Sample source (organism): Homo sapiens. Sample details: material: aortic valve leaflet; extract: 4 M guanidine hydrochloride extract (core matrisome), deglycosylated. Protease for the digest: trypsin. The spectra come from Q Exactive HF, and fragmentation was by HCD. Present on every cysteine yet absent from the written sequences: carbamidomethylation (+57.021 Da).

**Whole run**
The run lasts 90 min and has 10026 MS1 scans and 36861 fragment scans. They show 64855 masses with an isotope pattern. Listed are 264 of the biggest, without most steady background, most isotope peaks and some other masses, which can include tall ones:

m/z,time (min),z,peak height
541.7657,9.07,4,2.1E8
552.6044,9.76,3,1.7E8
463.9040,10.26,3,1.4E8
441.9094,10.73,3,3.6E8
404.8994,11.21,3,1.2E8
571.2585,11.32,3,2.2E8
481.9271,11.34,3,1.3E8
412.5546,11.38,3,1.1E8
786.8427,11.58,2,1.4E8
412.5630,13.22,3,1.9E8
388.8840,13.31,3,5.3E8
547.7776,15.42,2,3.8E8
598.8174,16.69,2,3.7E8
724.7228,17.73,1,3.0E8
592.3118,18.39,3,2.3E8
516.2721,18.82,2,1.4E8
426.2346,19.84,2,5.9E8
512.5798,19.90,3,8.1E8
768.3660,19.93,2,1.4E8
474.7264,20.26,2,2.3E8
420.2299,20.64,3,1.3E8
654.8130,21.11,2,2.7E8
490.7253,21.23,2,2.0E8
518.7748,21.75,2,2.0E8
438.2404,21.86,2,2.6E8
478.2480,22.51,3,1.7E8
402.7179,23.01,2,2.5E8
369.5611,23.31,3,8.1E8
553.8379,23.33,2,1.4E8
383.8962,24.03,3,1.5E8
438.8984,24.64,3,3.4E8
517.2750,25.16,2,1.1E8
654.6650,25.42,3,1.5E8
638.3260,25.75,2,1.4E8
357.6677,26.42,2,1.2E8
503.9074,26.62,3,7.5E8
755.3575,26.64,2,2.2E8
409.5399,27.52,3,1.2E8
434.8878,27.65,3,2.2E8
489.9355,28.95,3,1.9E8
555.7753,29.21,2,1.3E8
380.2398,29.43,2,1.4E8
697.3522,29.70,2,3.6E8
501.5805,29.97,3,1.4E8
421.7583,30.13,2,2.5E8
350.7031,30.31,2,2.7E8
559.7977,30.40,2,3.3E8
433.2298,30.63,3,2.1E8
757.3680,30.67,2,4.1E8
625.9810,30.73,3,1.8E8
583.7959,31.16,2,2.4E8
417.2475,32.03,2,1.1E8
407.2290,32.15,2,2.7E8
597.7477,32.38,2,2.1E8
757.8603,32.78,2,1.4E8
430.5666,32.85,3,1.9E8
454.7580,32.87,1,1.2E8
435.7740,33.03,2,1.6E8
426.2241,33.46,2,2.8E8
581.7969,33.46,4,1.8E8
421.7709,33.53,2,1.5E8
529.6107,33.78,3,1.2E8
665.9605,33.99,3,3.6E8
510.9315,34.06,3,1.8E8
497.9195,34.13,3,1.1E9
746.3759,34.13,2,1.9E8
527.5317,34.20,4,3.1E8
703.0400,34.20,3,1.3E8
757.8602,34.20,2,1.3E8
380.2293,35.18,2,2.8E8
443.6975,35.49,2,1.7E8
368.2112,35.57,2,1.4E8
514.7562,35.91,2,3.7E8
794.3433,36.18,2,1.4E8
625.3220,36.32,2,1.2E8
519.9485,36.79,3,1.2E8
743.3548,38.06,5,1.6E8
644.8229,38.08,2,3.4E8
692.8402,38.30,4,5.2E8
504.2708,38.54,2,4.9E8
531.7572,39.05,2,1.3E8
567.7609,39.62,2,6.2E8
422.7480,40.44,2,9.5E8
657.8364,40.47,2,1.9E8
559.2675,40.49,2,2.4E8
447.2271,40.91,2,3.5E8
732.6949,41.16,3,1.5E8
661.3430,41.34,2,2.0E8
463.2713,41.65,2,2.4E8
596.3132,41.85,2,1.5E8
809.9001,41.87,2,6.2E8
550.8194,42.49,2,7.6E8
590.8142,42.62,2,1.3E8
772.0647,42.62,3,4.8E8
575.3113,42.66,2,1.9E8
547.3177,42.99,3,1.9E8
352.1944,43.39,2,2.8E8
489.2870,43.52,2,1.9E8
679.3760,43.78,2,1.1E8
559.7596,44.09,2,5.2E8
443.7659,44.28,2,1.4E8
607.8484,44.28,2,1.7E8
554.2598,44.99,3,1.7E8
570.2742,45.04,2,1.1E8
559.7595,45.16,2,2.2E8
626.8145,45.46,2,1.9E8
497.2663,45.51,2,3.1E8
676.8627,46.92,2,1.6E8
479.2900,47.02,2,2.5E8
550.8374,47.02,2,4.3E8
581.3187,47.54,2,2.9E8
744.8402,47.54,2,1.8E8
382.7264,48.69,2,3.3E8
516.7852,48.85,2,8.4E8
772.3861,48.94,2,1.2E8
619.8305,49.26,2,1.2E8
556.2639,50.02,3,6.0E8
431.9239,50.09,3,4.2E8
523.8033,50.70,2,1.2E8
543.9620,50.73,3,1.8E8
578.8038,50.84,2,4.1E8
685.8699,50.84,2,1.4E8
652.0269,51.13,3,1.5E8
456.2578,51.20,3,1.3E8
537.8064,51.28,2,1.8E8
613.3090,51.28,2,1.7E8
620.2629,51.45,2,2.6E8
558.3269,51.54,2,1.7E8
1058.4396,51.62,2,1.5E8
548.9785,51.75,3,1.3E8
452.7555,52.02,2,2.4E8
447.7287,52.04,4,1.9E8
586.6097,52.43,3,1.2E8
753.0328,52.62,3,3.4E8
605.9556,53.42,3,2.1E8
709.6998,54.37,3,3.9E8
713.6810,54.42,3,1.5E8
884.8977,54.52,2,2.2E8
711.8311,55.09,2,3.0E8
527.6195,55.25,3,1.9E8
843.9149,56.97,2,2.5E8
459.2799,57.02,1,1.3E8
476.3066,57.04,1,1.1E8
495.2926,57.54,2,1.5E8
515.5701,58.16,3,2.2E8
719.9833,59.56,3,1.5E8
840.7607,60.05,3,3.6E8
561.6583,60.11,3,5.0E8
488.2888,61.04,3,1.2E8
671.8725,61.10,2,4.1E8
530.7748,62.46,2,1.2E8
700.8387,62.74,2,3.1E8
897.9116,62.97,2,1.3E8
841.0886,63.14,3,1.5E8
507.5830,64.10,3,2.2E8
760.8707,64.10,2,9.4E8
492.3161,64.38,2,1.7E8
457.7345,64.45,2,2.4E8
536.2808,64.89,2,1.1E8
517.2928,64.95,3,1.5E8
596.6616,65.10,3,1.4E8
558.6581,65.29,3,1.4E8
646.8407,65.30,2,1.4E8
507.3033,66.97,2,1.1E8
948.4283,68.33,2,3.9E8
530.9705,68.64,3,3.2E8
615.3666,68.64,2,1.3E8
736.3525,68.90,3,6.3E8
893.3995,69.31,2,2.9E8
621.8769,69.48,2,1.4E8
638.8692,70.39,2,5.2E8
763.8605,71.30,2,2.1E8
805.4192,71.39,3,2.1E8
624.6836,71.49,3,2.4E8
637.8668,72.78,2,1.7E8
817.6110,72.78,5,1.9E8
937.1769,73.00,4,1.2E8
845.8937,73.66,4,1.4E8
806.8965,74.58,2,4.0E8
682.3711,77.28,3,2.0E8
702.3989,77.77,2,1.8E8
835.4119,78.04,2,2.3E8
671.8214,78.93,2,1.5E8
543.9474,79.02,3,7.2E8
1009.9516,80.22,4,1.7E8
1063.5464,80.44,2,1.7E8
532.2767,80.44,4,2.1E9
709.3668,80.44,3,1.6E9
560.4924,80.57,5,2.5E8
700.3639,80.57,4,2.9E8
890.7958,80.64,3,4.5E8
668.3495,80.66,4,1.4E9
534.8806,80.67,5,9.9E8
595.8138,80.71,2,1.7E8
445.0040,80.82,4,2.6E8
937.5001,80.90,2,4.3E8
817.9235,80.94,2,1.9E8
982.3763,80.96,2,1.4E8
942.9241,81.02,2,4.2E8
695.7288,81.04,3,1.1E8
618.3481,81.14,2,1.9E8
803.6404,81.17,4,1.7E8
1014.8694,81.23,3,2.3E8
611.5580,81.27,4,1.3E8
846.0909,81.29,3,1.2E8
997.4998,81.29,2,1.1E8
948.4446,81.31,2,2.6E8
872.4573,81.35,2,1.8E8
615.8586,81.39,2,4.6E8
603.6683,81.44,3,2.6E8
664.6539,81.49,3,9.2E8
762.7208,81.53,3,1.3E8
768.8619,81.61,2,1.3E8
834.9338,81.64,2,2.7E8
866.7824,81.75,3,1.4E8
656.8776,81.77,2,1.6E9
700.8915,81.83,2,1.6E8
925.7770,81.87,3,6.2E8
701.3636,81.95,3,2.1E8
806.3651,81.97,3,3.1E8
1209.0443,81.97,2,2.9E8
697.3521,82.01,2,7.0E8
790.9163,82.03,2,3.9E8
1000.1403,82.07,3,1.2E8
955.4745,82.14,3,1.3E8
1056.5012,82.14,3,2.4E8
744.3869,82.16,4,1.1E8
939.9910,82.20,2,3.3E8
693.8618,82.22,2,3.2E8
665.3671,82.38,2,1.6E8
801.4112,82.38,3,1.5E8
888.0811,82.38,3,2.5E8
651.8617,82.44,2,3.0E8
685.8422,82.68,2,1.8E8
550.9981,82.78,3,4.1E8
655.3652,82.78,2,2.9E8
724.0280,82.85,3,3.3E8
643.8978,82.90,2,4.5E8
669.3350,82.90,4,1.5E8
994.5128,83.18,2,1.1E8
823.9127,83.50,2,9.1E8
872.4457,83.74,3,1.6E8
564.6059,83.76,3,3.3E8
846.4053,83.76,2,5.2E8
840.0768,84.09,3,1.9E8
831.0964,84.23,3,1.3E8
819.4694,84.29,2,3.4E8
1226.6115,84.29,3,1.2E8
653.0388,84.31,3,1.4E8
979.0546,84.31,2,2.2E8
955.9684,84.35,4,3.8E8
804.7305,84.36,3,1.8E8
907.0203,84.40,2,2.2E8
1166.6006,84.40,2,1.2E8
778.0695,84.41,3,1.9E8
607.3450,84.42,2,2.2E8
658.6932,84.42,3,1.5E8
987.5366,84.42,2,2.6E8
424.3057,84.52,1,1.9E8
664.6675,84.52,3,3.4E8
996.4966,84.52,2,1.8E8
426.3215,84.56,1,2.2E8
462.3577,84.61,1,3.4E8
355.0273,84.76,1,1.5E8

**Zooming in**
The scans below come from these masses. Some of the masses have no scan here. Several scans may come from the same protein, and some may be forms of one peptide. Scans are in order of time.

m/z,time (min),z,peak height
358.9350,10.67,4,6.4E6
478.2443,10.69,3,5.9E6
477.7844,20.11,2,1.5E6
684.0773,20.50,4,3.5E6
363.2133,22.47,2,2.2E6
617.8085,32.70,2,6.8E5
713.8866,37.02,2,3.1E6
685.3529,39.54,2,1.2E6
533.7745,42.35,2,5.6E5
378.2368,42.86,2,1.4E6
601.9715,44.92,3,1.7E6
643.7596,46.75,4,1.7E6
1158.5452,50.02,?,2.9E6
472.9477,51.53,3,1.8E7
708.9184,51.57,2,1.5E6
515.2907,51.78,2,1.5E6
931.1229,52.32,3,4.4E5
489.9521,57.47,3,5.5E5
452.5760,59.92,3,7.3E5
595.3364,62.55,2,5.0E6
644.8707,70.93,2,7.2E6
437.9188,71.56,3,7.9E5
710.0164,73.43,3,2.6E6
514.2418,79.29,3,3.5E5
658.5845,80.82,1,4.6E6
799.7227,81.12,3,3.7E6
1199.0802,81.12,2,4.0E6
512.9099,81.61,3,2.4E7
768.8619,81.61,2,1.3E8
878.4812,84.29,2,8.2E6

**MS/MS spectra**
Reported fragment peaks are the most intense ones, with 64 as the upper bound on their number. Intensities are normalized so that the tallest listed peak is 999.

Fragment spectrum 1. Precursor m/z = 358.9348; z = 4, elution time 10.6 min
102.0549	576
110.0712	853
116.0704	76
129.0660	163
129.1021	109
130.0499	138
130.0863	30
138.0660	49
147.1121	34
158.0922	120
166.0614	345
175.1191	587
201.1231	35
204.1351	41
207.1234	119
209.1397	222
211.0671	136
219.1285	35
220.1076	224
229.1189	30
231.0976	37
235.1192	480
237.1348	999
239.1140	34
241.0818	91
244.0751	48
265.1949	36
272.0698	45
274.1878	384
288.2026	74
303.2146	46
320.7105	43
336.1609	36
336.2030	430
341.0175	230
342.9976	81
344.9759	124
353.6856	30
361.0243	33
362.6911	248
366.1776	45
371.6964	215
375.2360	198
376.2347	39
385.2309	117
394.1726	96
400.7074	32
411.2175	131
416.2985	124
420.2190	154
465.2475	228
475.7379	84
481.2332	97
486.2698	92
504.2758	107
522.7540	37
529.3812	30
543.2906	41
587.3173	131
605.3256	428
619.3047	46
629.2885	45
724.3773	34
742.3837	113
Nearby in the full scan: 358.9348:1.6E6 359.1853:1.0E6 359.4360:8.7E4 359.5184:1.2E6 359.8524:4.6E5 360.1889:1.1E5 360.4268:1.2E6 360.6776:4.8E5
Proposed peptide: VHVEEPHTETVR (prob. 0.99)
From: Alpha-2-macroglobulin (A2M, P01023)
Peak identities:
* 102.0549 = imm E
* 110.0712 = imm H
* 158.0922 = y1-NH3
* 175.1191 = y1
* 201.1231 = internal-TV
* 207.1234 = internal-PH-CO
* 209.1397 = a2
* 229.1189 = internal-VE
* 231.0976 = internal-TE
* 235.1192 = internal-PH
* 237.1348 = b2
* 239.1140 = internal-HT
* 274.1878 = y2
* 336.2030 = b3
* 362.6911 = y6-H2O++
* 366.1776 = internal-HVE
* 371.6964 = y6++
* 375.2360 = y3
* 411.2175 = y7-H2O++
* 420.2190 = y7++
* 465.2475 = b4
* 475.7379 = y8-H2O++
* 486.2698 = y4-H2O
* 504.2758 = y4
* 587.3173 = y5-H2O
* 605.3256 = y5
* 724.3773 = y6-H2O
* 742.3837 = y6

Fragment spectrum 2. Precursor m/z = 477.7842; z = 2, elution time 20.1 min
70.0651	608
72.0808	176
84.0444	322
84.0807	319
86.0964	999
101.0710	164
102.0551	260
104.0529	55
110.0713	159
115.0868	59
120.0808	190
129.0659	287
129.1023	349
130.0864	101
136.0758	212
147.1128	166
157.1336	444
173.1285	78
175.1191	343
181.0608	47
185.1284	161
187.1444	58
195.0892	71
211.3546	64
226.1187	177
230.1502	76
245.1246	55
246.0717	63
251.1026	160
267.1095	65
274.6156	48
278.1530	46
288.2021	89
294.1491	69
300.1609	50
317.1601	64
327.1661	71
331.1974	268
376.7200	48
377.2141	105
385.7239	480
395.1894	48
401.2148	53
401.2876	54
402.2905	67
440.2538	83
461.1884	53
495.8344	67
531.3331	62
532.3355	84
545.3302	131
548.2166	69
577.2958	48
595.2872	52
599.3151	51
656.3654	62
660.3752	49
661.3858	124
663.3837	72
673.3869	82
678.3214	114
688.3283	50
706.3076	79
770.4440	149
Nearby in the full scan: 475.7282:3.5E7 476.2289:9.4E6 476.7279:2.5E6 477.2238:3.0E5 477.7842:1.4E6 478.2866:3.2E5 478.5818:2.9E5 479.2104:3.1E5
Proposed peptide: LAPQTLPSK (prob. 0.99)
From: Isoform 2 of Osteopontin (SPP1, P10451-5)
Peak identities:
* 70.0651 = imm P
* 84.0444 = imm Q-NH3
* 84.0807 = imm K-NH3
* 86.0964 = imm L/I
* 101.0710 = imm Q
* 129.1023 = y1-H2O
* 130.0864 = y1-NH3
* 147.1128 = y1
* 157.1336 = a2
* 185.1284 = b2
* 226.1187 = internal-PQ
* 327.1661 = internal-PQT
* 331.1974 = y3
* 376.7200 = y7-H2O++
* 377.2141 = y7-NH3++
* 385.7239 = y7++
* 440.2538 = internal-PQTL
* 545.3302 = y5
* 656.3654 = y6-NH3
* 673.3869 = y6
* 770.4440 = y7

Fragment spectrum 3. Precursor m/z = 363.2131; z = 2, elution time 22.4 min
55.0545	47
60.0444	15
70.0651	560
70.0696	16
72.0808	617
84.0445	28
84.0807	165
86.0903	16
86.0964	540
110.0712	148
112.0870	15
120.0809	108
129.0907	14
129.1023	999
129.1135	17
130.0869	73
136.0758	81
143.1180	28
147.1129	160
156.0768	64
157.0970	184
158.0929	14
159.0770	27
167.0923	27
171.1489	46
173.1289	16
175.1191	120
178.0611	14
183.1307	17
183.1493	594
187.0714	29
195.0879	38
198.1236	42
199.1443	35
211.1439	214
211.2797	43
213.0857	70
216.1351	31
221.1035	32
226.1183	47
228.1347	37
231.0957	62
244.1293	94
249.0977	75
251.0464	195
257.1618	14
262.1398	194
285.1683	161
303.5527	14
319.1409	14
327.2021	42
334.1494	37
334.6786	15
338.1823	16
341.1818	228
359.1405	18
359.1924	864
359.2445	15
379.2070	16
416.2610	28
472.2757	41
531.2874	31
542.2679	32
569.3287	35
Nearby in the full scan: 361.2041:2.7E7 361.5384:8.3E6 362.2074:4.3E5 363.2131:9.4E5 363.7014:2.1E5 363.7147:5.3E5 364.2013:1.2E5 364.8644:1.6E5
Proposed peptide: GVPIPN[+0.9840]K (prob. 0.99)
From: Alpha-2-macroglobulin (A2M, P01023) (or a close relative)
Peak identities:
* 70.0651 = imm P
* 72.0808 = imm V
* 84.0807 = imm K-NH3
* 86.0964 = imm L/I
* 129.1023 = a2
* 130.0869 = y1-NH3
* 147.1129 = y1
* 157.0970 = b2
* 183.1493 = internal-PI-CO
* 211.1439 = internal-PI
* 213.0857 = internal-PN[+0.9840]
* 244.1293 = y2-H2O
* 262.1398 = y2
* 285.1683 = y5++
* 341.1818 = y3-H2O
* 359.1924 = y3
* 472.2757 = y4
* 569.3287 = y5

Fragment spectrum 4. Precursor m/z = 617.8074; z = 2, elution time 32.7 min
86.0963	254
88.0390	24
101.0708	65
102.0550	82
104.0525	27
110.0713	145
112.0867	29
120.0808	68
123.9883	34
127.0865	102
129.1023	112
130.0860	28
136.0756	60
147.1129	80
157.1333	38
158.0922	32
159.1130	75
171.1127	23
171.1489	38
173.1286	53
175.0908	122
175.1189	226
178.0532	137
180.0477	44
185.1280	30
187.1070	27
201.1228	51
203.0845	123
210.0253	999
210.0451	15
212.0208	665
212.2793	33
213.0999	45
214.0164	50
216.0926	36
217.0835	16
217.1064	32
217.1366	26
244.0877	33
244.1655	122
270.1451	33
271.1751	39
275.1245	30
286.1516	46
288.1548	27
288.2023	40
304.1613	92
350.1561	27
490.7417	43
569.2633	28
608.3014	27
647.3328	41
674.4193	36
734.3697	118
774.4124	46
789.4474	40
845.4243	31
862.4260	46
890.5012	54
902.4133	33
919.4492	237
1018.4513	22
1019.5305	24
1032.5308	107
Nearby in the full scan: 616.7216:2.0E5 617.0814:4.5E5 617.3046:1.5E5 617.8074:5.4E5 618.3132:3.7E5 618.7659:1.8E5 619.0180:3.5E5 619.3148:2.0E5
Proposed peptide: AMLGQSTEELR (prob. 0.99)
From: Apolipoprotein E (APOE, P02649)
Peak identities:
* 86.0963 = imm L/I
* 101.0708 = imm Q
* 102.0550 = imm E
* 104.0525 = imm M
* 112.0867 = imm R-NH3
* 158.0922 = y1-NH3
* 175.0908 = a2
* 175.1189 = y1
* 203.0845 = b2
* 271.1751 = y2-NH3
* 288.2023 = y2
* 647.3328 = y5
* 734.3697 = y6
* 862.4260 = y7
* 902.4133 = y8-NH3
* 919.4492 = y8
* 1032.5308 = y9

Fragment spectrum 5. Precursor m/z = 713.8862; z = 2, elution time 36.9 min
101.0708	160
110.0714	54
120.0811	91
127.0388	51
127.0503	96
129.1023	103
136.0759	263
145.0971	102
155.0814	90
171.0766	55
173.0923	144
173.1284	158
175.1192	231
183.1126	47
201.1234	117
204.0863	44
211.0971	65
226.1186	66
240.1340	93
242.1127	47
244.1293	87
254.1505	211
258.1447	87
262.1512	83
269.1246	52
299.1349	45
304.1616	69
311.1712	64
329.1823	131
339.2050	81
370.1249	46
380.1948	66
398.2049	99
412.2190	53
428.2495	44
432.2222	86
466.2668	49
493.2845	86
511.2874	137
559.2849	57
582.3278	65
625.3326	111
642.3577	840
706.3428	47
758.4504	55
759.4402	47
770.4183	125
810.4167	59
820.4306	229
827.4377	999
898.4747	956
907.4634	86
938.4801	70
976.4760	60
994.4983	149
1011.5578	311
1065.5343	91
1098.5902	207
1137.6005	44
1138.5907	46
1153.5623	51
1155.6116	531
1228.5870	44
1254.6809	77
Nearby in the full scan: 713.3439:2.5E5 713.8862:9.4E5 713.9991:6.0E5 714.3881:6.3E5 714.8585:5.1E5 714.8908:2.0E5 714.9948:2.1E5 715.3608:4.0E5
Proposed peptide: ATVGSLAGQPLQER (prob. 0.99)
From: Apolipoprotein E (APOE, P02649)
Peak identities:
* 101.0708 = imm Q
* 145.0971 = a2
* 155.0814 = b2-H2O
* 173.0923 = b2
* 173.1284 = internal-TV-CO
* 175.1192 = y1
* 183.1126 = internal-TV-H2O
* 201.1234 = internal-TV
* 226.1186 = internal-QP
* 240.1340 = internal-TVG-H2O
* 244.1293 = internal-VGS
* 254.1505 = b3-H2O
* 258.1447 = internal-TVG
* 304.1616 = y2
* 311.1712 = b4-H2O
* 329.1823 = b4
* 339.2050 = internal-QPL
* 398.2049 = b5-H2O
* 432.2222 = y3
* 511.2874 = b6-H2O
* 582.3278 = b7-H2O
* 625.3326 = y5-NH3
* 642.3577 = y5
* 770.4183 = y6
* 810.4167 = y7-NH3
* 827.4377 = y7
* 898.4747 = y8
* 1011.5578 = y9
* 1098.5902 = y10
* 1137.6005 = y11-H2O
* 1138.5907 = y11-NH3
* 1155.6116 = y11
* 1254.6809 = y12

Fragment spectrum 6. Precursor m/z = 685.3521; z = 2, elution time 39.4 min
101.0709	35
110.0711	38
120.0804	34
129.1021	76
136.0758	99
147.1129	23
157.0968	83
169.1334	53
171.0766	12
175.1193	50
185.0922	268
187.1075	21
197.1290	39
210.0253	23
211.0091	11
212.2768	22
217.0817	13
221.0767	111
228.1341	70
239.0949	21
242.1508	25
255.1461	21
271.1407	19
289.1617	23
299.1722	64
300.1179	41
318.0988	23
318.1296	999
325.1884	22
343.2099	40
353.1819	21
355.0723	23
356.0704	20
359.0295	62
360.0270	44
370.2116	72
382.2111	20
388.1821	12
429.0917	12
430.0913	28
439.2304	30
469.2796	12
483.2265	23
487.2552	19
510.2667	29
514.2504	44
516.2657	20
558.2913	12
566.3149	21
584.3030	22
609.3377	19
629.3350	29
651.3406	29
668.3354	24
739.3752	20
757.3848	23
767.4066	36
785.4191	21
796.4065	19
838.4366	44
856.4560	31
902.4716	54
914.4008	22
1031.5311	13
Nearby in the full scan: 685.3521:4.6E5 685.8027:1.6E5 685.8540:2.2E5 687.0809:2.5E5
Proposed peptide: VQAAVGTSAAPVPSD (prob. 0.99)
From: Apolipoprotein E (APOE, P02649)
Peak identities:
* 101.0709 = imm Q
* 129.1021 = internal-VG-CO
* 157.0968 = internal-VG
* 169.1334 = internal-PV-CO
* 185.0922 = internal-PS
* 197.1290 = internal-PV
* 221.0767 = y2
* 228.1341 = b2
* 242.1508 = internal-AAV
* 271.1407 = internal-QAA
* 299.1722 = b3
* 300.1179 = y3-H2O
* 318.1296 = y3
* 353.1819 = b4-NH3
* 370.2116 = b4
* 469.2796 = b5
* 514.2504 = y5
* 609.3377 = b7-H2O
* 767.4066 = b9-H2O
* 785.4191 = b9
* 838.4366 = b10-H2O
* 856.4560 = b10

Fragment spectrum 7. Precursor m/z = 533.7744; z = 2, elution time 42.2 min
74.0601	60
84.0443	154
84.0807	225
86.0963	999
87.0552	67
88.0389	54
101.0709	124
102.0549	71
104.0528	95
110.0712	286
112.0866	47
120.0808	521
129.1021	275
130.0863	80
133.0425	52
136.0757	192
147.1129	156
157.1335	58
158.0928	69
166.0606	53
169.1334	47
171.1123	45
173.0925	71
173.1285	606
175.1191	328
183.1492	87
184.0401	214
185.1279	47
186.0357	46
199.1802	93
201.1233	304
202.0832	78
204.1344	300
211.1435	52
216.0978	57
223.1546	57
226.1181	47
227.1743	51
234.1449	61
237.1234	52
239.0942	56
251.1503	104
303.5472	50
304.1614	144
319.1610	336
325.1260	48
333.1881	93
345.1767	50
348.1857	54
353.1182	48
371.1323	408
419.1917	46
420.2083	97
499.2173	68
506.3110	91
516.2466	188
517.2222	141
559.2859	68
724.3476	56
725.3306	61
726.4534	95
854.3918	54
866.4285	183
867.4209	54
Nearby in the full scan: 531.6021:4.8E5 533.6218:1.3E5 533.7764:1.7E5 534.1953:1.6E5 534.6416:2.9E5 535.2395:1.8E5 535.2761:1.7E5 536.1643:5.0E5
Proposed peptide: SLAADFVESK (prob. 0.60) or something else (prob. 0.40)
From: Albumin (ALB, P02768), if the peptide is right
Peak identities:
* 84.0443 = imm E-H2O
* 84.0807 = imm K-NH3
* 86.0963 = imm L/I
* 88.0389 = imm D
* 102.0549 = imm E
* 120.0808 = imm F
* 129.1021 = y1-H2O
* 130.0863 = y1-NH3
* 147.1129 = y1
* 173.1285 = a2
* 201.1233 = b2
* 234.1449 = y2
* 345.1767 = y3-H2O
* 724.3476 = y6
* 866.4285 = y8

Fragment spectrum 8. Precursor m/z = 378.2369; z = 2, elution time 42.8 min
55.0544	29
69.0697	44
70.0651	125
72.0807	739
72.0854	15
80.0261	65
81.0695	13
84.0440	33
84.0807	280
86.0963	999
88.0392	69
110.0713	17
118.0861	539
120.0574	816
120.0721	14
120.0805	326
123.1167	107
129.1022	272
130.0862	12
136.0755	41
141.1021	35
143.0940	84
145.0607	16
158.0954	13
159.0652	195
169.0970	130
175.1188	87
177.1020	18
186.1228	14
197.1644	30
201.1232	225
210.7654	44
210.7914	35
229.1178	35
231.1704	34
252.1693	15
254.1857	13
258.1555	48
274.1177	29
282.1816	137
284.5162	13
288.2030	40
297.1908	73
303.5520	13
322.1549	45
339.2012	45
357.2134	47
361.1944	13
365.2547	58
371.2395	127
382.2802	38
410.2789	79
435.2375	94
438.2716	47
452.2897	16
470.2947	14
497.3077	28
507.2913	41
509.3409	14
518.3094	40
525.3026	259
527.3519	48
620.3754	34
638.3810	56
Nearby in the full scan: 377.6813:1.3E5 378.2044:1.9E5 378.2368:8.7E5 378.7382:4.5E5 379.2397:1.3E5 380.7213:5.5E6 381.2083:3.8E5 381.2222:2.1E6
Proposed peptide: DLKPAIV (prob. 0.75) or something else (prob. 0.25)
From: Alpha-2-macroglobulin (A2M, P01023) (or a close relative), if the peptide is right
Peak identities:
* 70.0651 = imm P
* 72.0807 = imm V
* 84.0807 = imm K-NH3
* 86.0963 = imm L/I
* 88.0392 = a1
* 118.0861 = y1
* 141.1021 = internal-PA-CO
* 169.0970 = internal-PA
* 201.1232 = a2
* 229.1178 = b2
* 231.1704 = y2
* 282.1816 = internal-PAI
* 297.1908 = internal-KPA
* 339.2012 = b3-H2O
* 357.2134 = b3
* 410.2789 = internal-LKPA
* 497.3077 = a5
* 507.2913 = b5-H2O
* 525.3026 = b5
* 527.3519 = y5
* 620.3754 = b6-H2O
* 638.3810 = b6

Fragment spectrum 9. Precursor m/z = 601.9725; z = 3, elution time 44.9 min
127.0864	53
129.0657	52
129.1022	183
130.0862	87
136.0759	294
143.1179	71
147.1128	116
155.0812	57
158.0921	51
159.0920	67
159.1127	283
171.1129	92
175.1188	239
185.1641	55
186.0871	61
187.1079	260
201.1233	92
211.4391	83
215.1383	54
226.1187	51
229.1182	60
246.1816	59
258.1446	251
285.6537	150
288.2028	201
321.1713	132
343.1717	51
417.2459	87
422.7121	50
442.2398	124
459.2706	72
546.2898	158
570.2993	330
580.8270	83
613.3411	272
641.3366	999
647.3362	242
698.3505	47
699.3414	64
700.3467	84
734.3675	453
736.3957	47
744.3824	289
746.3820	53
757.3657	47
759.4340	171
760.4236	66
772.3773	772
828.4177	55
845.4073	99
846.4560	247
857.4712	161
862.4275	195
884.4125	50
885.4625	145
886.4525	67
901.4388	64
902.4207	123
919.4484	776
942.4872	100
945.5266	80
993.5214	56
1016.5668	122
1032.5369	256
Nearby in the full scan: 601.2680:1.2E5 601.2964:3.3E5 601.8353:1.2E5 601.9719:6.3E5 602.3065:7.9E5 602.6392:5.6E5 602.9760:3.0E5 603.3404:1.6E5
Compared with scan 4, the neutral mass is about 569.30 Da heavier. Shared peaks include scan 4's y1, y2, y5, y6, y7, y8 and y9. Moved by the same mass: scan 4's b2 to 772.3773 (b7 here).
Proposed peptide: RGEVQAMLGQSTEELR (prob. 0.99)
From: Apolipoprotein E (APOE, P02649)
Peak identities:
* 143.1179 = internal-LG-CO
* 158.0921 = y1-NH3
* 171.1129 = internal-LG
* 175.1188 = y1
* 186.0871 = internal-GQ
* 201.1233 = internal-EV-CO
* 229.1182 = internal-EV
* 285.6537 = b5++
* 288.2028 = y2
* 321.1713 = b6++
* 343.1717 = b3
* 417.2459 = y3
* 422.7121 = y7-H2O++
* 442.2398 = b4
* 546.2898 = y4
* 570.2993 = b5
* 613.3411 = a6
* 641.3366 = b6
* 647.3362 = y5
* 734.3675 = y6
* 744.3824 = a7
* 772.3773 = b7
* 845.4073 = y7-NH3
* 857.4712 = a8
* 862.4275 = y7
* 885.4625 = b8
* 901.4388 = y8-H2O
* 902.4207 = y8-NH3
* 919.4484 = y8
* 942.4872 = b9
* 1032.5369 = y9

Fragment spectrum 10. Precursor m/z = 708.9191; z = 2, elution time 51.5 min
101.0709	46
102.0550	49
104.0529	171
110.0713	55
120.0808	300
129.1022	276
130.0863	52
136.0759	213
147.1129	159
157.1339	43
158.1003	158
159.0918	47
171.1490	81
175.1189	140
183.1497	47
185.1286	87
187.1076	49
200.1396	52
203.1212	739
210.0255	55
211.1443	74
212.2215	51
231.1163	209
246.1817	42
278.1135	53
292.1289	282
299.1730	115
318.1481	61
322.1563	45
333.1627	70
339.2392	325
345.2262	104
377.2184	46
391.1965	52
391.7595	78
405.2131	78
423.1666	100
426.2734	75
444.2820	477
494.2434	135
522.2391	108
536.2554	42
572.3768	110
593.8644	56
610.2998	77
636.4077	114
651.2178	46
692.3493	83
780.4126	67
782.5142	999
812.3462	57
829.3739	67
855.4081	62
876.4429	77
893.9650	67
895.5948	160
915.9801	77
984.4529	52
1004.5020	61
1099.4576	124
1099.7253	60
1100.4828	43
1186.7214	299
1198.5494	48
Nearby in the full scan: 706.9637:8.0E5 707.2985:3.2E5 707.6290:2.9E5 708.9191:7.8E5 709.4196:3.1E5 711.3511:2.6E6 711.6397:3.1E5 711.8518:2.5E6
Proposed peptide: MVSGFIPLKPTVK (prob. 0.99)
From: Alpha-2-macroglobulin (A2M, P01023) (or a close relative)
Peak identities:
* 104.0529 = imm M
* 120.0808 = imm F
* 129.1022 = y1-H2O
* 130.0863 = y1-NH3
* 147.1129 = y1
* 183.1497 = internal-IP-CO
* 187.1076 = internal-VS
* 203.1212 = a2
* 211.1443 = internal-IP
* 231.1163 = b2
* 246.1817 = y2
* 292.1289 = internal-SGF
* 318.1481 = b3
* 339.2392 = internal-PLK
* 391.1965 = internal-VSGF
* 391.7595 = y7++
* 405.2131 = internal-SGFI
* 426.2734 = y4-H2O
* 444.2820 = y4
* 494.2434 = a5
* 522.2391 = b5
* 572.3768 = y5
* 593.8644 = y11++
* 636.4077 = internal-PLKPTV
* 782.5142 = y7
* 895.5948 = y8
* 1186.7214 = y11

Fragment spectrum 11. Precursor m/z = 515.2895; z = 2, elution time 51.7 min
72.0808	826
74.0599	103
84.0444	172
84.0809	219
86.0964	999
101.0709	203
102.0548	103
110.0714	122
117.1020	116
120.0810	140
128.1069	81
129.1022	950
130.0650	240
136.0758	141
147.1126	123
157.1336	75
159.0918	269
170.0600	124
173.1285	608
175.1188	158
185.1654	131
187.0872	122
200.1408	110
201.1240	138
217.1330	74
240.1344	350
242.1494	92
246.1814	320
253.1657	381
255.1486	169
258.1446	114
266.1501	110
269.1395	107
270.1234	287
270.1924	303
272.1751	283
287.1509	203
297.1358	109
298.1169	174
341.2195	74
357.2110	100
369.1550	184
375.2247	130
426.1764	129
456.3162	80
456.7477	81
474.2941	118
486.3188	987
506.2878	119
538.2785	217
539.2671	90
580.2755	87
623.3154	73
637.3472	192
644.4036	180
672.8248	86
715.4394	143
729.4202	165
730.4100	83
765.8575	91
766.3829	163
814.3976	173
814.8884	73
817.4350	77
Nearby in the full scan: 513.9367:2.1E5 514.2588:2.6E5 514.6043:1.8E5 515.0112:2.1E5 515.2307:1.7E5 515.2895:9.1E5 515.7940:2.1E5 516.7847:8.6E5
Proposed peptide: QWAGLVEKV (prob. 0.99)
From: Apolipoprotein E (APOE, P02649)
Peak identities:
* 72.0808 = imm V
* 84.0444 = imm E-H2O
* 84.0809 = imm K-NH3
* 86.0964 = imm L/I
* 101.0709 = a1
* 102.0548 = imm E
* 159.0918 = imm W
* 242.1494 = internal-AGL
* 246.1814 = y2
* 287.1509 = a2
* 297.1358 = b2-H2O
* 298.1169 = b2-NH3
* 341.2195 = internal-AGLV
* 357.2110 = y3-H2O
* 369.1550 = b3-NH3
* 375.2247 = y3
* 426.1764 = b4-NH3
* 456.7477 = b8++
* 474.2941 = y4
* 506.2878 = p-H2O++
* 538.2785 = b5-H2O
* 539.2671 = b5-NH3
* 637.3472 = b6-H2O
* 644.4036 = y6
* 715.4394 = y7
* 766.3829 = b7-H2O

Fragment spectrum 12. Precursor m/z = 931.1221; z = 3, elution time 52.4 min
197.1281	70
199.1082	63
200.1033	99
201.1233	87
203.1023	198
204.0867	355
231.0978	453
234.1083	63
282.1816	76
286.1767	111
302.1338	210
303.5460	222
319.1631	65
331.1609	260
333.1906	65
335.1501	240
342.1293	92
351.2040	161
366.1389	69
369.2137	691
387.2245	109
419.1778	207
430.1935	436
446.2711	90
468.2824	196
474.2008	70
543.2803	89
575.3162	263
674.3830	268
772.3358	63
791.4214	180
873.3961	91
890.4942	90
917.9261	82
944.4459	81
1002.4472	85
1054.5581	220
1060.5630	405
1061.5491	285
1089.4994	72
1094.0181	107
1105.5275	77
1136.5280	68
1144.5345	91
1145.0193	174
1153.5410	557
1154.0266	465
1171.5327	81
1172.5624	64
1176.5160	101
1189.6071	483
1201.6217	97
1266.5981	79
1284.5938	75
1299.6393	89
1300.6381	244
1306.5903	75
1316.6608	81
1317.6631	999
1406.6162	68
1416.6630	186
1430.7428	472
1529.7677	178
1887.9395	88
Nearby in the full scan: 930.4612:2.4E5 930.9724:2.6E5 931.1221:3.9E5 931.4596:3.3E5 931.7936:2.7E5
Proposed peptide: EYEMKLHTEAQIQEEGTVVELTGR with an M+1 precursor (prob. 0.65) or EYEMKLHTEAQ[+0.9840]IQEEGTVVELTGR (prob. 0.20)
The extra dalton could be deamidation or an isotope peak.
From: Alpha-2-macroglobulin (A2M, P01023)
Peak identities for the first candidate:
* 302.1338 = internal-TEA
* 333.1906 = y3
* 387.2245 = y7++
* 430.1935 = internal-TEAQ
* 446.2711 = y4
* 575.3162 = y5
* 674.3830 = y6
* 1060.5630 = y10
* 1189.6071 = y11
* 1299.6393 = y12-H2O
* 1300.6381 = y12-NH3
* 1317.6631 = y12
* 1430.7428 = y13

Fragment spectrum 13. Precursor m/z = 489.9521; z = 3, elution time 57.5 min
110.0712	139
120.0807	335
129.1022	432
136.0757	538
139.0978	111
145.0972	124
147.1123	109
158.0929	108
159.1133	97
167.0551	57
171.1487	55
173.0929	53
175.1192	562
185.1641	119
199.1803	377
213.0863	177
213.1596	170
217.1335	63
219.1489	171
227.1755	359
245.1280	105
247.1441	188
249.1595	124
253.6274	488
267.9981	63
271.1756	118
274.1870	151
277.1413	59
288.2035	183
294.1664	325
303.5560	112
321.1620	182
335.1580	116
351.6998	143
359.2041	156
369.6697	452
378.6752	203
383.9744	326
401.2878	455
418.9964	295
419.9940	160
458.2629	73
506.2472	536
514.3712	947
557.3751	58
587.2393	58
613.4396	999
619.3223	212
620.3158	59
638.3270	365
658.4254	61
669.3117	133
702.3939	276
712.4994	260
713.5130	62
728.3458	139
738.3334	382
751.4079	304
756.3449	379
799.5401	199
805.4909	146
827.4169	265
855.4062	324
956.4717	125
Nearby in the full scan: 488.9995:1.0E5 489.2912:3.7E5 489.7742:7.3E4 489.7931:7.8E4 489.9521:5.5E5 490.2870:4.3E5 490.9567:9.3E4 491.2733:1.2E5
Proposed peptide: RHPDYSVVLLLR (prob. 0.99)
From: Albumin (ALB, P02768)
Peak identities:
* 110.0712 = imm H
* 136.0757 = imm Y
* 158.0929 = y1-NH3
* 175.1192 = y1
* 185.1641 = internal-VL-CO
* 199.1803 = internal-LL-CO
* 213.0863 = internal-PD
* 213.1596 = internal-VL
* 227.1755 = internal-LL
* 253.6274 = b4++
* 271.1756 = y2-NH3
* 277.1413 = b2-NH3
* 288.2035 = y2
* 294.1664 = b2
* 335.1580 = b5++
* 369.6697 = b6-H2O++
* 378.6752 = b6++
* 401.2878 = y3
* 506.2472 = b4
* 514.3712 = y4
* 613.4396 = y5
* 669.3117 = b5
* 728.3458 = a6
* 738.3334 = b6-H2O
* 756.3449 = b6
* 799.5401 = y7
* 827.4169 = a7
* 855.4062 = b7

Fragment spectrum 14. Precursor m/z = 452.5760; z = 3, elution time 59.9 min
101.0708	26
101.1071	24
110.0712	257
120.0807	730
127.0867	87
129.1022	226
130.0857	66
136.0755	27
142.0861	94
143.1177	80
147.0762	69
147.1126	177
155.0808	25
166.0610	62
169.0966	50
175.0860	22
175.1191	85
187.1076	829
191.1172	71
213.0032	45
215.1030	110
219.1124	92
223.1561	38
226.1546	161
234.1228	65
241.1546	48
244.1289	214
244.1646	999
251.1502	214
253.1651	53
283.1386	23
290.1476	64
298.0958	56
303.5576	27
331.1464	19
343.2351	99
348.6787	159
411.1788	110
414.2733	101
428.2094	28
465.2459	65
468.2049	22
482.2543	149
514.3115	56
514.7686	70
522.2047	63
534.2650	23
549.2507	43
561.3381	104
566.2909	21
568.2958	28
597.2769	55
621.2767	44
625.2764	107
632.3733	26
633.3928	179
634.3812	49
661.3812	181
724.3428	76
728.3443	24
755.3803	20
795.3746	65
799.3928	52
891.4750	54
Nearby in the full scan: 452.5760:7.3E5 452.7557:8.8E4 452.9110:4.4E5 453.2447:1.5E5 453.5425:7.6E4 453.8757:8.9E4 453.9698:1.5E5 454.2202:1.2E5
Proposed peptide: DVLHCVAFAVPK (prob. 0.99)
From: Alpha-2-macroglobulin (A2M, P01023)
Peak identities:
* 101.1071 = imm K
* 110.0712 = imm H
* 120.0807 = imm F
* 129.1022 = y1-H2O
* 130.0857 = y1-NH3
* 147.1126 = y1
* 187.1076 = a2
* 191.1172 = internal-AF-CO
* 215.1030 = b2
* 219.1124 = internal-AF
* 223.1561 = internal-LH-CO
* 226.1546 = y2-H2O
* 244.1646 = y2
* 251.1502 = internal-LH
* 290.1476 = internal-AFA
* 298.0958 = internal-HC
* 343.2351 = y3
* 411.1788 = internal-LHC
* 414.2733 = y4
* 465.2459 = b4
* 468.2049 = internal-HCVA
* 514.7686 = y9++
* 561.3381 = y5
* 597.2769 = a5
* 625.2764 = b5
* 632.3733 = y6
* 724.3428 = b6
* 795.3746 = b7
* 891.4750 = y8

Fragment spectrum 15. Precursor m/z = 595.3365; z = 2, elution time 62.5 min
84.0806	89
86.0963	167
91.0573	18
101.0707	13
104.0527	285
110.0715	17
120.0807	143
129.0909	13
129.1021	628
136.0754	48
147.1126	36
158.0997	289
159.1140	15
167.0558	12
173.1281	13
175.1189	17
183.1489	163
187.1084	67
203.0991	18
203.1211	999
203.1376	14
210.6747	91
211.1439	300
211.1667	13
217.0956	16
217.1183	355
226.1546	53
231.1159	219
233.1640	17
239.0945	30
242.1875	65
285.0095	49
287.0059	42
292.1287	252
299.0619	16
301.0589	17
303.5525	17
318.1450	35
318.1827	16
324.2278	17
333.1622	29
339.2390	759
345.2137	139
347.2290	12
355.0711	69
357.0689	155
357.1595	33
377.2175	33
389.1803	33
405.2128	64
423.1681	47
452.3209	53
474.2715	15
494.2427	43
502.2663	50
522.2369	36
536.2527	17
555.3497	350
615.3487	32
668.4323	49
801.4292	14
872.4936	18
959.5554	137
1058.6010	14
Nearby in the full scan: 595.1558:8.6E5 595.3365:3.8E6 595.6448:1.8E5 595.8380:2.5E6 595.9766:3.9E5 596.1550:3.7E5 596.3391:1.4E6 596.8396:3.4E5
Compared with scan 10, this peptide measures about 227.17 Da lighter. The peaks in common include that scan's b2, b3 and b5. Moved by the same mass: scan 10's y4 to 217.1183 (y2 here), y5 to 345.2137 (y3 here), y7 to 555.3497 (y5 here), y8 to 668.4323 (y6 here), y11 to 959.5554 (y9 here).
Proposed peptide: MVSGFIPLKPT (prob. 0.98)
From: Alpha-2-macroglobulin (A2M, P01023) (or a close relative)
Peak identities:
* 84.0806 = imm K-NH3
* 86.0963 = imm L/I
* 104.0527 = imm M
* 120.0807 = imm F
* 159.1140 = internal-VS-CO
* 183.1489 = internal-IP-CO
* 187.1084 = internal-VS
* 203.1211 = a2
* 211.1439 = internal-IP
* 217.1183 = y2
* 226.1546 = internal-KP
* 231.1159 = b2
* 242.1875 = internal-LK
* 292.1287 = internal-SGF
* 318.1450 = b3
* 318.1827 = internal-GFI
* 324.2278 = internal-IPL
* 339.2390 = internal-PLK
* 345.2137 = y3
* 357.1595 = b4-H2O
* 405.2128 = internal-SGFI
* 452.3209 = internal-IPLK
* 494.2427 = a5
* 522.2369 = b5
* 555.3497 = y5
* 668.4323 = y6
* 959.5554 = y9

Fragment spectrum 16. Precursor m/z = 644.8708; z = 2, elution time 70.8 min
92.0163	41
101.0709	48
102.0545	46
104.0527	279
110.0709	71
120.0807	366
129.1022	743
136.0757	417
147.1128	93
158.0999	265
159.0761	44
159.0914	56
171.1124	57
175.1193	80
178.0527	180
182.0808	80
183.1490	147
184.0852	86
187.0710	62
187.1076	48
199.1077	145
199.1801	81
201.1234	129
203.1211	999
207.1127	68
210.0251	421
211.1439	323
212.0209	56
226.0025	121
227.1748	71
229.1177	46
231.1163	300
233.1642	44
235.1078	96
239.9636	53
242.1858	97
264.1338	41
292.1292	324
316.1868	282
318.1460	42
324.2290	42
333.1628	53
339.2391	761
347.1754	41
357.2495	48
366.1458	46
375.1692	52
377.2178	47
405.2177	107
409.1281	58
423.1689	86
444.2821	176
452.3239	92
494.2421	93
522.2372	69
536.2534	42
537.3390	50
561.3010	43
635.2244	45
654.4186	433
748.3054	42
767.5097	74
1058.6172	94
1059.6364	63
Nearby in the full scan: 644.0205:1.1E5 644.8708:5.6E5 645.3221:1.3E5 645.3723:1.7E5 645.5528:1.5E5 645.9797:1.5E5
Relative to scan 15, the neutral mass is about 99.07 Da heavier. Shared peaks include scan 15's b2, b3 and b5. Shifted by that mass: scan 15's y2 to 316.1868 (y3 here), y3 to 444.2821 (y4 here), y5 to 654.4186 (y6 here), y6 to 767.5097 (y7 here), y9 to 1058.6172 (y10 here).
Proposed peptide: MVSGFIPLKPTV (prob. 0.99)
From: Alpha-2-macroglobulin (A2M, P01023) (or a close relative)
Peak identities:
* 104.0527 = imm M
* 120.0807 = imm F
* 201.1234 = y2-H2O
* 203.1211 = a2
* 231.1163 = b2
* 292.1292 = internal-SGF
* 316.1868 = y3
* 318.1460 = b3
* 324.2290 = internal-IPL
* 339.2391 = internal-PLK
* 347.1754 = a4
* 375.1692 = b4
* 444.2821 = y4
* 452.3239 = internal-IPLK
* 494.2421 = a5
* 522.2372 = b5
* 537.3390 = internal-PLKPT
* 654.4186 = y6
* 767.5097 = y7
* 1058.6172 = y10

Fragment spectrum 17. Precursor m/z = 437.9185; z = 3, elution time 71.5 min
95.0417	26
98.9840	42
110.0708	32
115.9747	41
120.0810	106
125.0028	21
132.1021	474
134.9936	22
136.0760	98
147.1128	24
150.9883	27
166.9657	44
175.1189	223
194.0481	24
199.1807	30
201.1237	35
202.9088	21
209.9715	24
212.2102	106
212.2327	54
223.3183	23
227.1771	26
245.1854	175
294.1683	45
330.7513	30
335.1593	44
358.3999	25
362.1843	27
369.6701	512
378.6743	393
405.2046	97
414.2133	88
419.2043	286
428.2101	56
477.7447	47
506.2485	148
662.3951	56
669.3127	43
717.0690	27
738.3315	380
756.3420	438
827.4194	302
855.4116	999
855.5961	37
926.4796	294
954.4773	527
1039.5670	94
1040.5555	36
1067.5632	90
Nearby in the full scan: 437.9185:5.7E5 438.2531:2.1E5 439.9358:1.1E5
Relative to scan 13, this peptide measures about 156.10 Da lighter. The peaks in common include that scan's b2, b4, b5, b5++, b6, b6++ and b7. Shifted by that mass: scan 13's y2 to 132.1021 (y1 here), y3 to 245.1854 (y2 here).
Proposed peptide: RHPDYSVVLLL (prob. 0.99)
From: Albumin (ALB, P02768)
Peak identities:
* 110.0708 = imm H
* 132.1021 = y1
* 136.0760 = imm Y
* 227.1771 = y2-H2O
* 245.1854 = y2
* 294.1683 = b2
* 335.1593 = b5++
* 369.6701 = b6-H2O++
* 378.6743 = b6++
* 419.2043 = b7-H2O++
* 428.2101 = b7++
* 477.7447 = b8++
* 506.2485 = b4
* 669.3127 = b5
* 738.3315 = b6-H2O
* 756.3420 = b6
* 827.4194 = a7
* 855.4116 = b7
* 926.4796 = a8
* 954.4773 = b8
* 1039.5670 = a9
* 1067.5632 = b9

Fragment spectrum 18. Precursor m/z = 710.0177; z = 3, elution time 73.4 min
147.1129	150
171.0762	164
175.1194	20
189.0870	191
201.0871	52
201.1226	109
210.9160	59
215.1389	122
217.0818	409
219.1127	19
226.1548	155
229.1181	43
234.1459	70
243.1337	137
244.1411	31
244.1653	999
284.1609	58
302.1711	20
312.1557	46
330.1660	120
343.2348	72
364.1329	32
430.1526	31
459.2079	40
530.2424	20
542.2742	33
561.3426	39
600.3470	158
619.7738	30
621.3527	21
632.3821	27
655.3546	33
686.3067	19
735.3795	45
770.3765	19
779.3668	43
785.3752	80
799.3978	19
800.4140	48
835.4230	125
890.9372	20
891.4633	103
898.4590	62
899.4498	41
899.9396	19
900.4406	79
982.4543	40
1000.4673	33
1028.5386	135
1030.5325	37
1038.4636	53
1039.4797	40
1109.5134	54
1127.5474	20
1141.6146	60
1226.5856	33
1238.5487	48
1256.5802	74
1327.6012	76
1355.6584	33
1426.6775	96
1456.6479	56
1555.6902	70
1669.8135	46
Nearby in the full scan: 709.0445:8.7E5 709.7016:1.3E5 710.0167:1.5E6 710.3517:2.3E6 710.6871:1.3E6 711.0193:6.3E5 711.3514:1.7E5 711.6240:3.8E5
Relative to scan 14, this peptide measures about 772.33 Da heavier. Recurring here: scan 14's y1, y2, y3, y5, y6 and y8.
Proposed peptide: TDLEAENDVLHCVAFAVPK (prob. 0.99)
From: Alpha-2-macroglobulin (A2M, P01023)
Peak identities:
* 147.1129 = y1
* 189.0870 = a2
* 201.0871 = internal-EA
* 201.1226 = internal-DL-CO
* 215.1389 = internal-LE-CO
* 217.0818 = b2
* 219.1127 = internal-AF
* 226.1548 = y2-H2O
* 229.1181 = internal-DL
* 243.1337 = internal-LE
* 244.1653 = y2
* 302.1711 = a3
* 312.1557 = b3-H2O
* 330.1660 = b3
* 343.2348 = y3
* 459.2079 = b4
* 530.2424 = b5
* 561.3426 = y5
* 632.3821 = y6
* 735.3795 = y13++
* 835.4230 = y15++
* 890.9372 = y16-H2O++
* 891.4633 = y8
* 899.9396 = y16++
* 982.4543 = b18-H2O++
* 1028.5386 = y9
* 1141.6146 = y10
* 1669.8135 = y15

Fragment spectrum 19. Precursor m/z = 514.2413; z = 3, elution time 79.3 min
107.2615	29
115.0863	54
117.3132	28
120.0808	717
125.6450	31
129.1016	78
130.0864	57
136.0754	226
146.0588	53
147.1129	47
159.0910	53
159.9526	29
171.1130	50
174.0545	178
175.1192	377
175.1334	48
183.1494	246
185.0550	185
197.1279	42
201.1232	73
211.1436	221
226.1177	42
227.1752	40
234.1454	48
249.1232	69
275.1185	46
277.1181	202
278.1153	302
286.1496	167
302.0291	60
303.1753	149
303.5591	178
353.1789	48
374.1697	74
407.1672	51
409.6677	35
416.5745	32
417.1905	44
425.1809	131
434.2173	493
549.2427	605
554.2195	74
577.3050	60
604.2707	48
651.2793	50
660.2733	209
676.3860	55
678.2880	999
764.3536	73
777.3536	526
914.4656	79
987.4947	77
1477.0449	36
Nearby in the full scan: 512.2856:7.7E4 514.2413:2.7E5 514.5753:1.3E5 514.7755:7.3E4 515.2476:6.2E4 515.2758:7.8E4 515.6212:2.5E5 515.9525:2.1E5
Proposed peptide: SW[+3.9949]FEPLVEDMQR (prob. 0.90)
From: Apolipoprotein E (APOE, P02649)
Peak identities:
* 120.0808 = imm F
* 159.0910 = imm W
* 175.1192 = y1
* 183.1494 = internal-PL-CO
* 211.1436 = internal-PL
* 249.1232 = internal-FE-CO
* 277.1181 = internal-FE
* 278.1153 = b2
* 286.1496 = y2-NH3
* 303.1753 = y2
* 374.1697 = internal-FEP
* 407.1672 = b3-H2O
* 417.1905 = y3-NH3
* 425.1809 = b3
* 434.2173 = y3
* 549.2427 = y4
* 554.2195 = b4
* 651.2793 = b5
* 660.2733 = y5-H2O
* 678.2880 = y5
* 764.3536 = b6
* 777.3536 = y6
* 987.4947 = y8

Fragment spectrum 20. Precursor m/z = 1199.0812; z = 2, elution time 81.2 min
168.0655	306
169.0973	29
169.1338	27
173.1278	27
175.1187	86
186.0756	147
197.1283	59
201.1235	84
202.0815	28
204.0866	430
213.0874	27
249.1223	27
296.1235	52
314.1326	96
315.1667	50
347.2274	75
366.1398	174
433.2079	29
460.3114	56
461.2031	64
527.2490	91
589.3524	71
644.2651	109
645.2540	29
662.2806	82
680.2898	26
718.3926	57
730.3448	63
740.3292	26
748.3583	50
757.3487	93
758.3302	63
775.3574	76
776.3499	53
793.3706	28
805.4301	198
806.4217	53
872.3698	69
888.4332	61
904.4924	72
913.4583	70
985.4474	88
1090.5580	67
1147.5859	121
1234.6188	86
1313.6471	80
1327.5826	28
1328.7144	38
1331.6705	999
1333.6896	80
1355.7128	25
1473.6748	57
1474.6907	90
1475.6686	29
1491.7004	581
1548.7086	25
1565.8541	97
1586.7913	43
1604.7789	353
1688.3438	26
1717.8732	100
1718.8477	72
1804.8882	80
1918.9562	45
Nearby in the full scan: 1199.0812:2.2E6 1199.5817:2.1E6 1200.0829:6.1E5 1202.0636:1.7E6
Proposed peptide: ETTFNSLLCPSGGEVSEELSLK (prob. 0.99)
From: Alpha-2-macroglobulin (A2M, P01023)
Peak identities:
* 173.1278 = internal-SL-CO
* 201.1235 = internal-SL
* 202.0815 = internal-NS
* 213.0874 = b2-H2O
* 249.1223 = internal-TF
* 314.1326 = b3-H2O
* 315.1667 = internal-NSL
* 347.2274 = y3
* 460.3114 = y4
* 461.2031 = b4-H2O
* 589.3524 = y5
* 662.2806 = b6-H2O
* 680.2898 = b6
* 718.3926 = y6
* 775.3574 = b7-H2O
* 776.3499 = b7-NH3
* 793.3706 = b7
* 805.4301 = y7
* 888.4332 = b8-H2O
* 904.4924 = y8
* 1090.5580 = y10
* 1147.5859 = y11
* 1234.6188 = y12
* 1313.6471 = y13-H2O
* 1331.6705 = y13
* 1473.6748 = y14-H2O
* 1474.6907 = y14-NH3
* 1475.6686 = b14-H2O
* 1491.7004 = y14
* 1586.7913 = y15-H2O
* 1604.7789 = y15
* 1717.8732 = y16
* 1804.8882 = y17
* 1918.9562 = y18

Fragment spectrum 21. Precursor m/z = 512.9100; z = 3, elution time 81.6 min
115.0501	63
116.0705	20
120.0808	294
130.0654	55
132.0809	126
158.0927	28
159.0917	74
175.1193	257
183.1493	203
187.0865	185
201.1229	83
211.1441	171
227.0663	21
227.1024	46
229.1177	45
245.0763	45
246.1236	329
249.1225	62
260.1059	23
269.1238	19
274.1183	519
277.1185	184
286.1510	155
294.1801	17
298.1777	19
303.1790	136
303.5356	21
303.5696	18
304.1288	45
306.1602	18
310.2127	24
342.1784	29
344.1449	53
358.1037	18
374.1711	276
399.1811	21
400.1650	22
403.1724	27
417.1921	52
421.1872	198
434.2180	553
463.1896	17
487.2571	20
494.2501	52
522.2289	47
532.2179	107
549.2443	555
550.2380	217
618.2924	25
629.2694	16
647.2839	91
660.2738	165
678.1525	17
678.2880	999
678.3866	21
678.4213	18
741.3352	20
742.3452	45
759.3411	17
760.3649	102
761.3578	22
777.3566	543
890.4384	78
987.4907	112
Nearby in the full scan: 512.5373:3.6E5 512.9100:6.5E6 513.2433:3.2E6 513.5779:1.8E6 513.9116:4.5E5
Against scan 19, this peptide measures about 3.99 Da lighter. Shared peaks include that scan's y1, y2, y3, y4, y5, y6 and y8. Moved by the same mass: that scan's b2 to 274.1183, b3 to 421.1872, b5 to 647.2839, b6 to 760.3649.
Proposed peptide: SWFEPLVEDMQR (prob. 0.99)
From: Apolipoprotein E (APOE, P02649)
Peak identities:
* 120.0808 = imm F
* 158.0927 = y1-NH3
* 159.0917 = imm W
* 175.1193 = y1
* 183.1493 = internal-PL-CO
* 201.1229 = internal-VE-CO
* 211.1441 = internal-PL
* 227.0663 = internal-ED-H2O
* 227.1024 = internal-EP
* 229.1177 = internal-VE
* 245.0763 = internal-ED
* 246.1236 = a2
* 249.1225 = internal-FE-CO
* 260.1059 = internal-MQ
* 274.1183 = b2
* 277.1185 = internal-FE
* 286.1510 = y2-NH3
* 303.1790 = y2
* 310.2127 = internal-PLV
* 344.1449 = internal-VED
* 374.1711 = internal-FEP
* 403.1724 = b3-H2O
* 417.1921 = y3-NH3
* 421.1872 = b3
* 434.2180 = y3
* 487.2571 = internal-FEPL
* 494.2501 = y8++
* 532.2179 = b4-H2O
* 549.2443 = y4
* 629.2694 = b5-H2O
* 647.2839 = b5
* 660.2738 = y5-H2O
* 678.2880 = y5
* 759.3411 = y6-H2O
* 760.3649 = b6
* 777.3566 = y6
* 890.4384 = y7
* 987.4907 = y8

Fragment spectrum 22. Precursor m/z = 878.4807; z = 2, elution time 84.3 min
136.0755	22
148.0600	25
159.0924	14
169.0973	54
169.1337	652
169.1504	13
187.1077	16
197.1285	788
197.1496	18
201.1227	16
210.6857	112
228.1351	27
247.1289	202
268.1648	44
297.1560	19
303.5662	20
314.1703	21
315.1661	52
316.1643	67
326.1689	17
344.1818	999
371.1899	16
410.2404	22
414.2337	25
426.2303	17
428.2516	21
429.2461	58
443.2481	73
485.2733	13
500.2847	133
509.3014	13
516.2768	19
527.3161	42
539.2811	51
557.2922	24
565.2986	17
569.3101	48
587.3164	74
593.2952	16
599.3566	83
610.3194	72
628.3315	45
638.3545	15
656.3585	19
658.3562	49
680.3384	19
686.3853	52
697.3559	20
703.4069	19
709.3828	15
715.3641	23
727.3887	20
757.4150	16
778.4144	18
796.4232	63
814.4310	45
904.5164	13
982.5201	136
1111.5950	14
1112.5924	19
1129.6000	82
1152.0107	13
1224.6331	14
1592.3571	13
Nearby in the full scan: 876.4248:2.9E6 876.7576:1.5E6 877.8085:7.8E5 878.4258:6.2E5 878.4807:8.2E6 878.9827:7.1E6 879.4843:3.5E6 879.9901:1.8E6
Proposed peptide: VSVQLEASPAFLAVPVE (prob. 0.99)
From: Alpha-2-macroglobulin (A2M, P01023)
Peak identities:
* 148.0600 = y1
* 169.0973 = b2-H2O
* 169.1337 = internal-VP-CO
* 187.1077 = b2
* 197.1285 = internal-VP
* 228.1351 = internal-VQ
* 247.1289 = y2
* 268.1648 = b3-H2O
* 297.1560 = internal-SVQ-H2O
* 314.1703 = internal-LEA
* 315.1661 = internal-SVQ
* 316.1643 = internal-PAF
* 326.1689 = y3-H2O
* 344.1818 = y3
* 371.1899 = internal-QLE
* 414.2337 = b4
* 428.2516 = internal-SVQL
* 429.2461 = internal-PAFL
* 443.2481 = y4
* 500.2847 = internal-PAFLA
* 509.3014 = b5-H2O
* 527.3161 = b5
* 599.3566 = internal-PAFLAV
* 638.3545 = b6-H2O
* 656.3585 = b6
* 709.3828 = b7-H2O
* 727.3887 = b7
* 796.4232 = b8-H2O
* 814.4310 = b8
* 982.5201 = b10
* 1129.6000 = b11

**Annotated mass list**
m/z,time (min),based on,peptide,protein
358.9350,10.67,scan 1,VHVEEPHTETVR,A2M
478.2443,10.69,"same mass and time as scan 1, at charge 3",VHVEEPHTETVR,A2M
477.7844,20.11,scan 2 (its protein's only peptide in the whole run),LAPQTLPSK,SPP1 (rests on one peptide)
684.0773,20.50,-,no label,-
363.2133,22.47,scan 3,GVPIPN[+0.9840]K,A2M (or a close relative)
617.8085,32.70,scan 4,AMLGQSTEELR,APOE
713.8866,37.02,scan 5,ATVGSLAGQPLQER,APOE
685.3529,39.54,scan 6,VQAAVGTSAAPVPSD,APOE
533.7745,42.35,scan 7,SLAADFVESK (uncertain),"ALB, if the peptide is right"
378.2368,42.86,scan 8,DLKPAIV (uncertain),"A2M (or a close relative), if the peptide is right"
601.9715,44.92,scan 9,RGEVQAMLGQSTEELR,APOE
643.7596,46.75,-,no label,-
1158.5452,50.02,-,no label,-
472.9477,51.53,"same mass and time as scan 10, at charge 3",MVSGFIPLKPTVK,A2M (or a close relative)
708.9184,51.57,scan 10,MVSGFIPLKPTVK,A2M (or a close relative)
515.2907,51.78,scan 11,QWAGLVEKV,APOE
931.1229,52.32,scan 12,EYEMKLHTEAQIQEEGTVVELTGR with an M+1 precursor (uncertain),A2M
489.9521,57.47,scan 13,RHPDYSVVLLLR,ALB
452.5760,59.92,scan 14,DVLHCVAFAVPK,A2M
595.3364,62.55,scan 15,MVSGFIPLKPT,A2M (or a close relative)
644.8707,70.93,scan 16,MVSGFIPLKPTV,A2M (or a close relative)
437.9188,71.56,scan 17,RHPDYSVVLLL,ALB
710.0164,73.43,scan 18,TDLEAENDVLHCVAFAVPK,A2M
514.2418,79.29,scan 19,SW[+3.9949]FEPLVEDMQR,APOE
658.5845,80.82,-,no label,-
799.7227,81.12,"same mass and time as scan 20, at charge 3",ETTFNSLLCPSGGEVSEELSLK,A2M
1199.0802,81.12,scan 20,ETTFNSLLCPSGGEVSEELSLK,A2M
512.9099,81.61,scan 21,SWFEPLVEDMQR,APOE
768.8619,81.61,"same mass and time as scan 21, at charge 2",SWFEPLVEDMQR,APOE
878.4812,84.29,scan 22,VSVQLEASPAFLAVPVE,A2M

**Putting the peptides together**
- Scans 1, 3, 10, 12, 14, 15, 16, 18, 20 and 22: 10 peptides of Alpha-2-macroglobulin (A2M, P01023). These scans cover residues 75-93, 315-338, 376-382, 721-732, 824-840, 913-934 and 1385-1397 of its 1474 residues. 4 of the peptides could also come from a close relative. Scan 8 may belong here too.
- Scans 4, 5, 6, 9, 11, 19 and 21: 6 peptides of Apolipoprotein E (APOE, P02649). These scans cover residues 137-152, 211-224 and 281-315 of its 317 residues.
- Scans 13 and 17: 2 peptides of Albumin (ALB, P02768). These scans cover residues 361-372 of its 609 residues. Scan 7 may belong here too.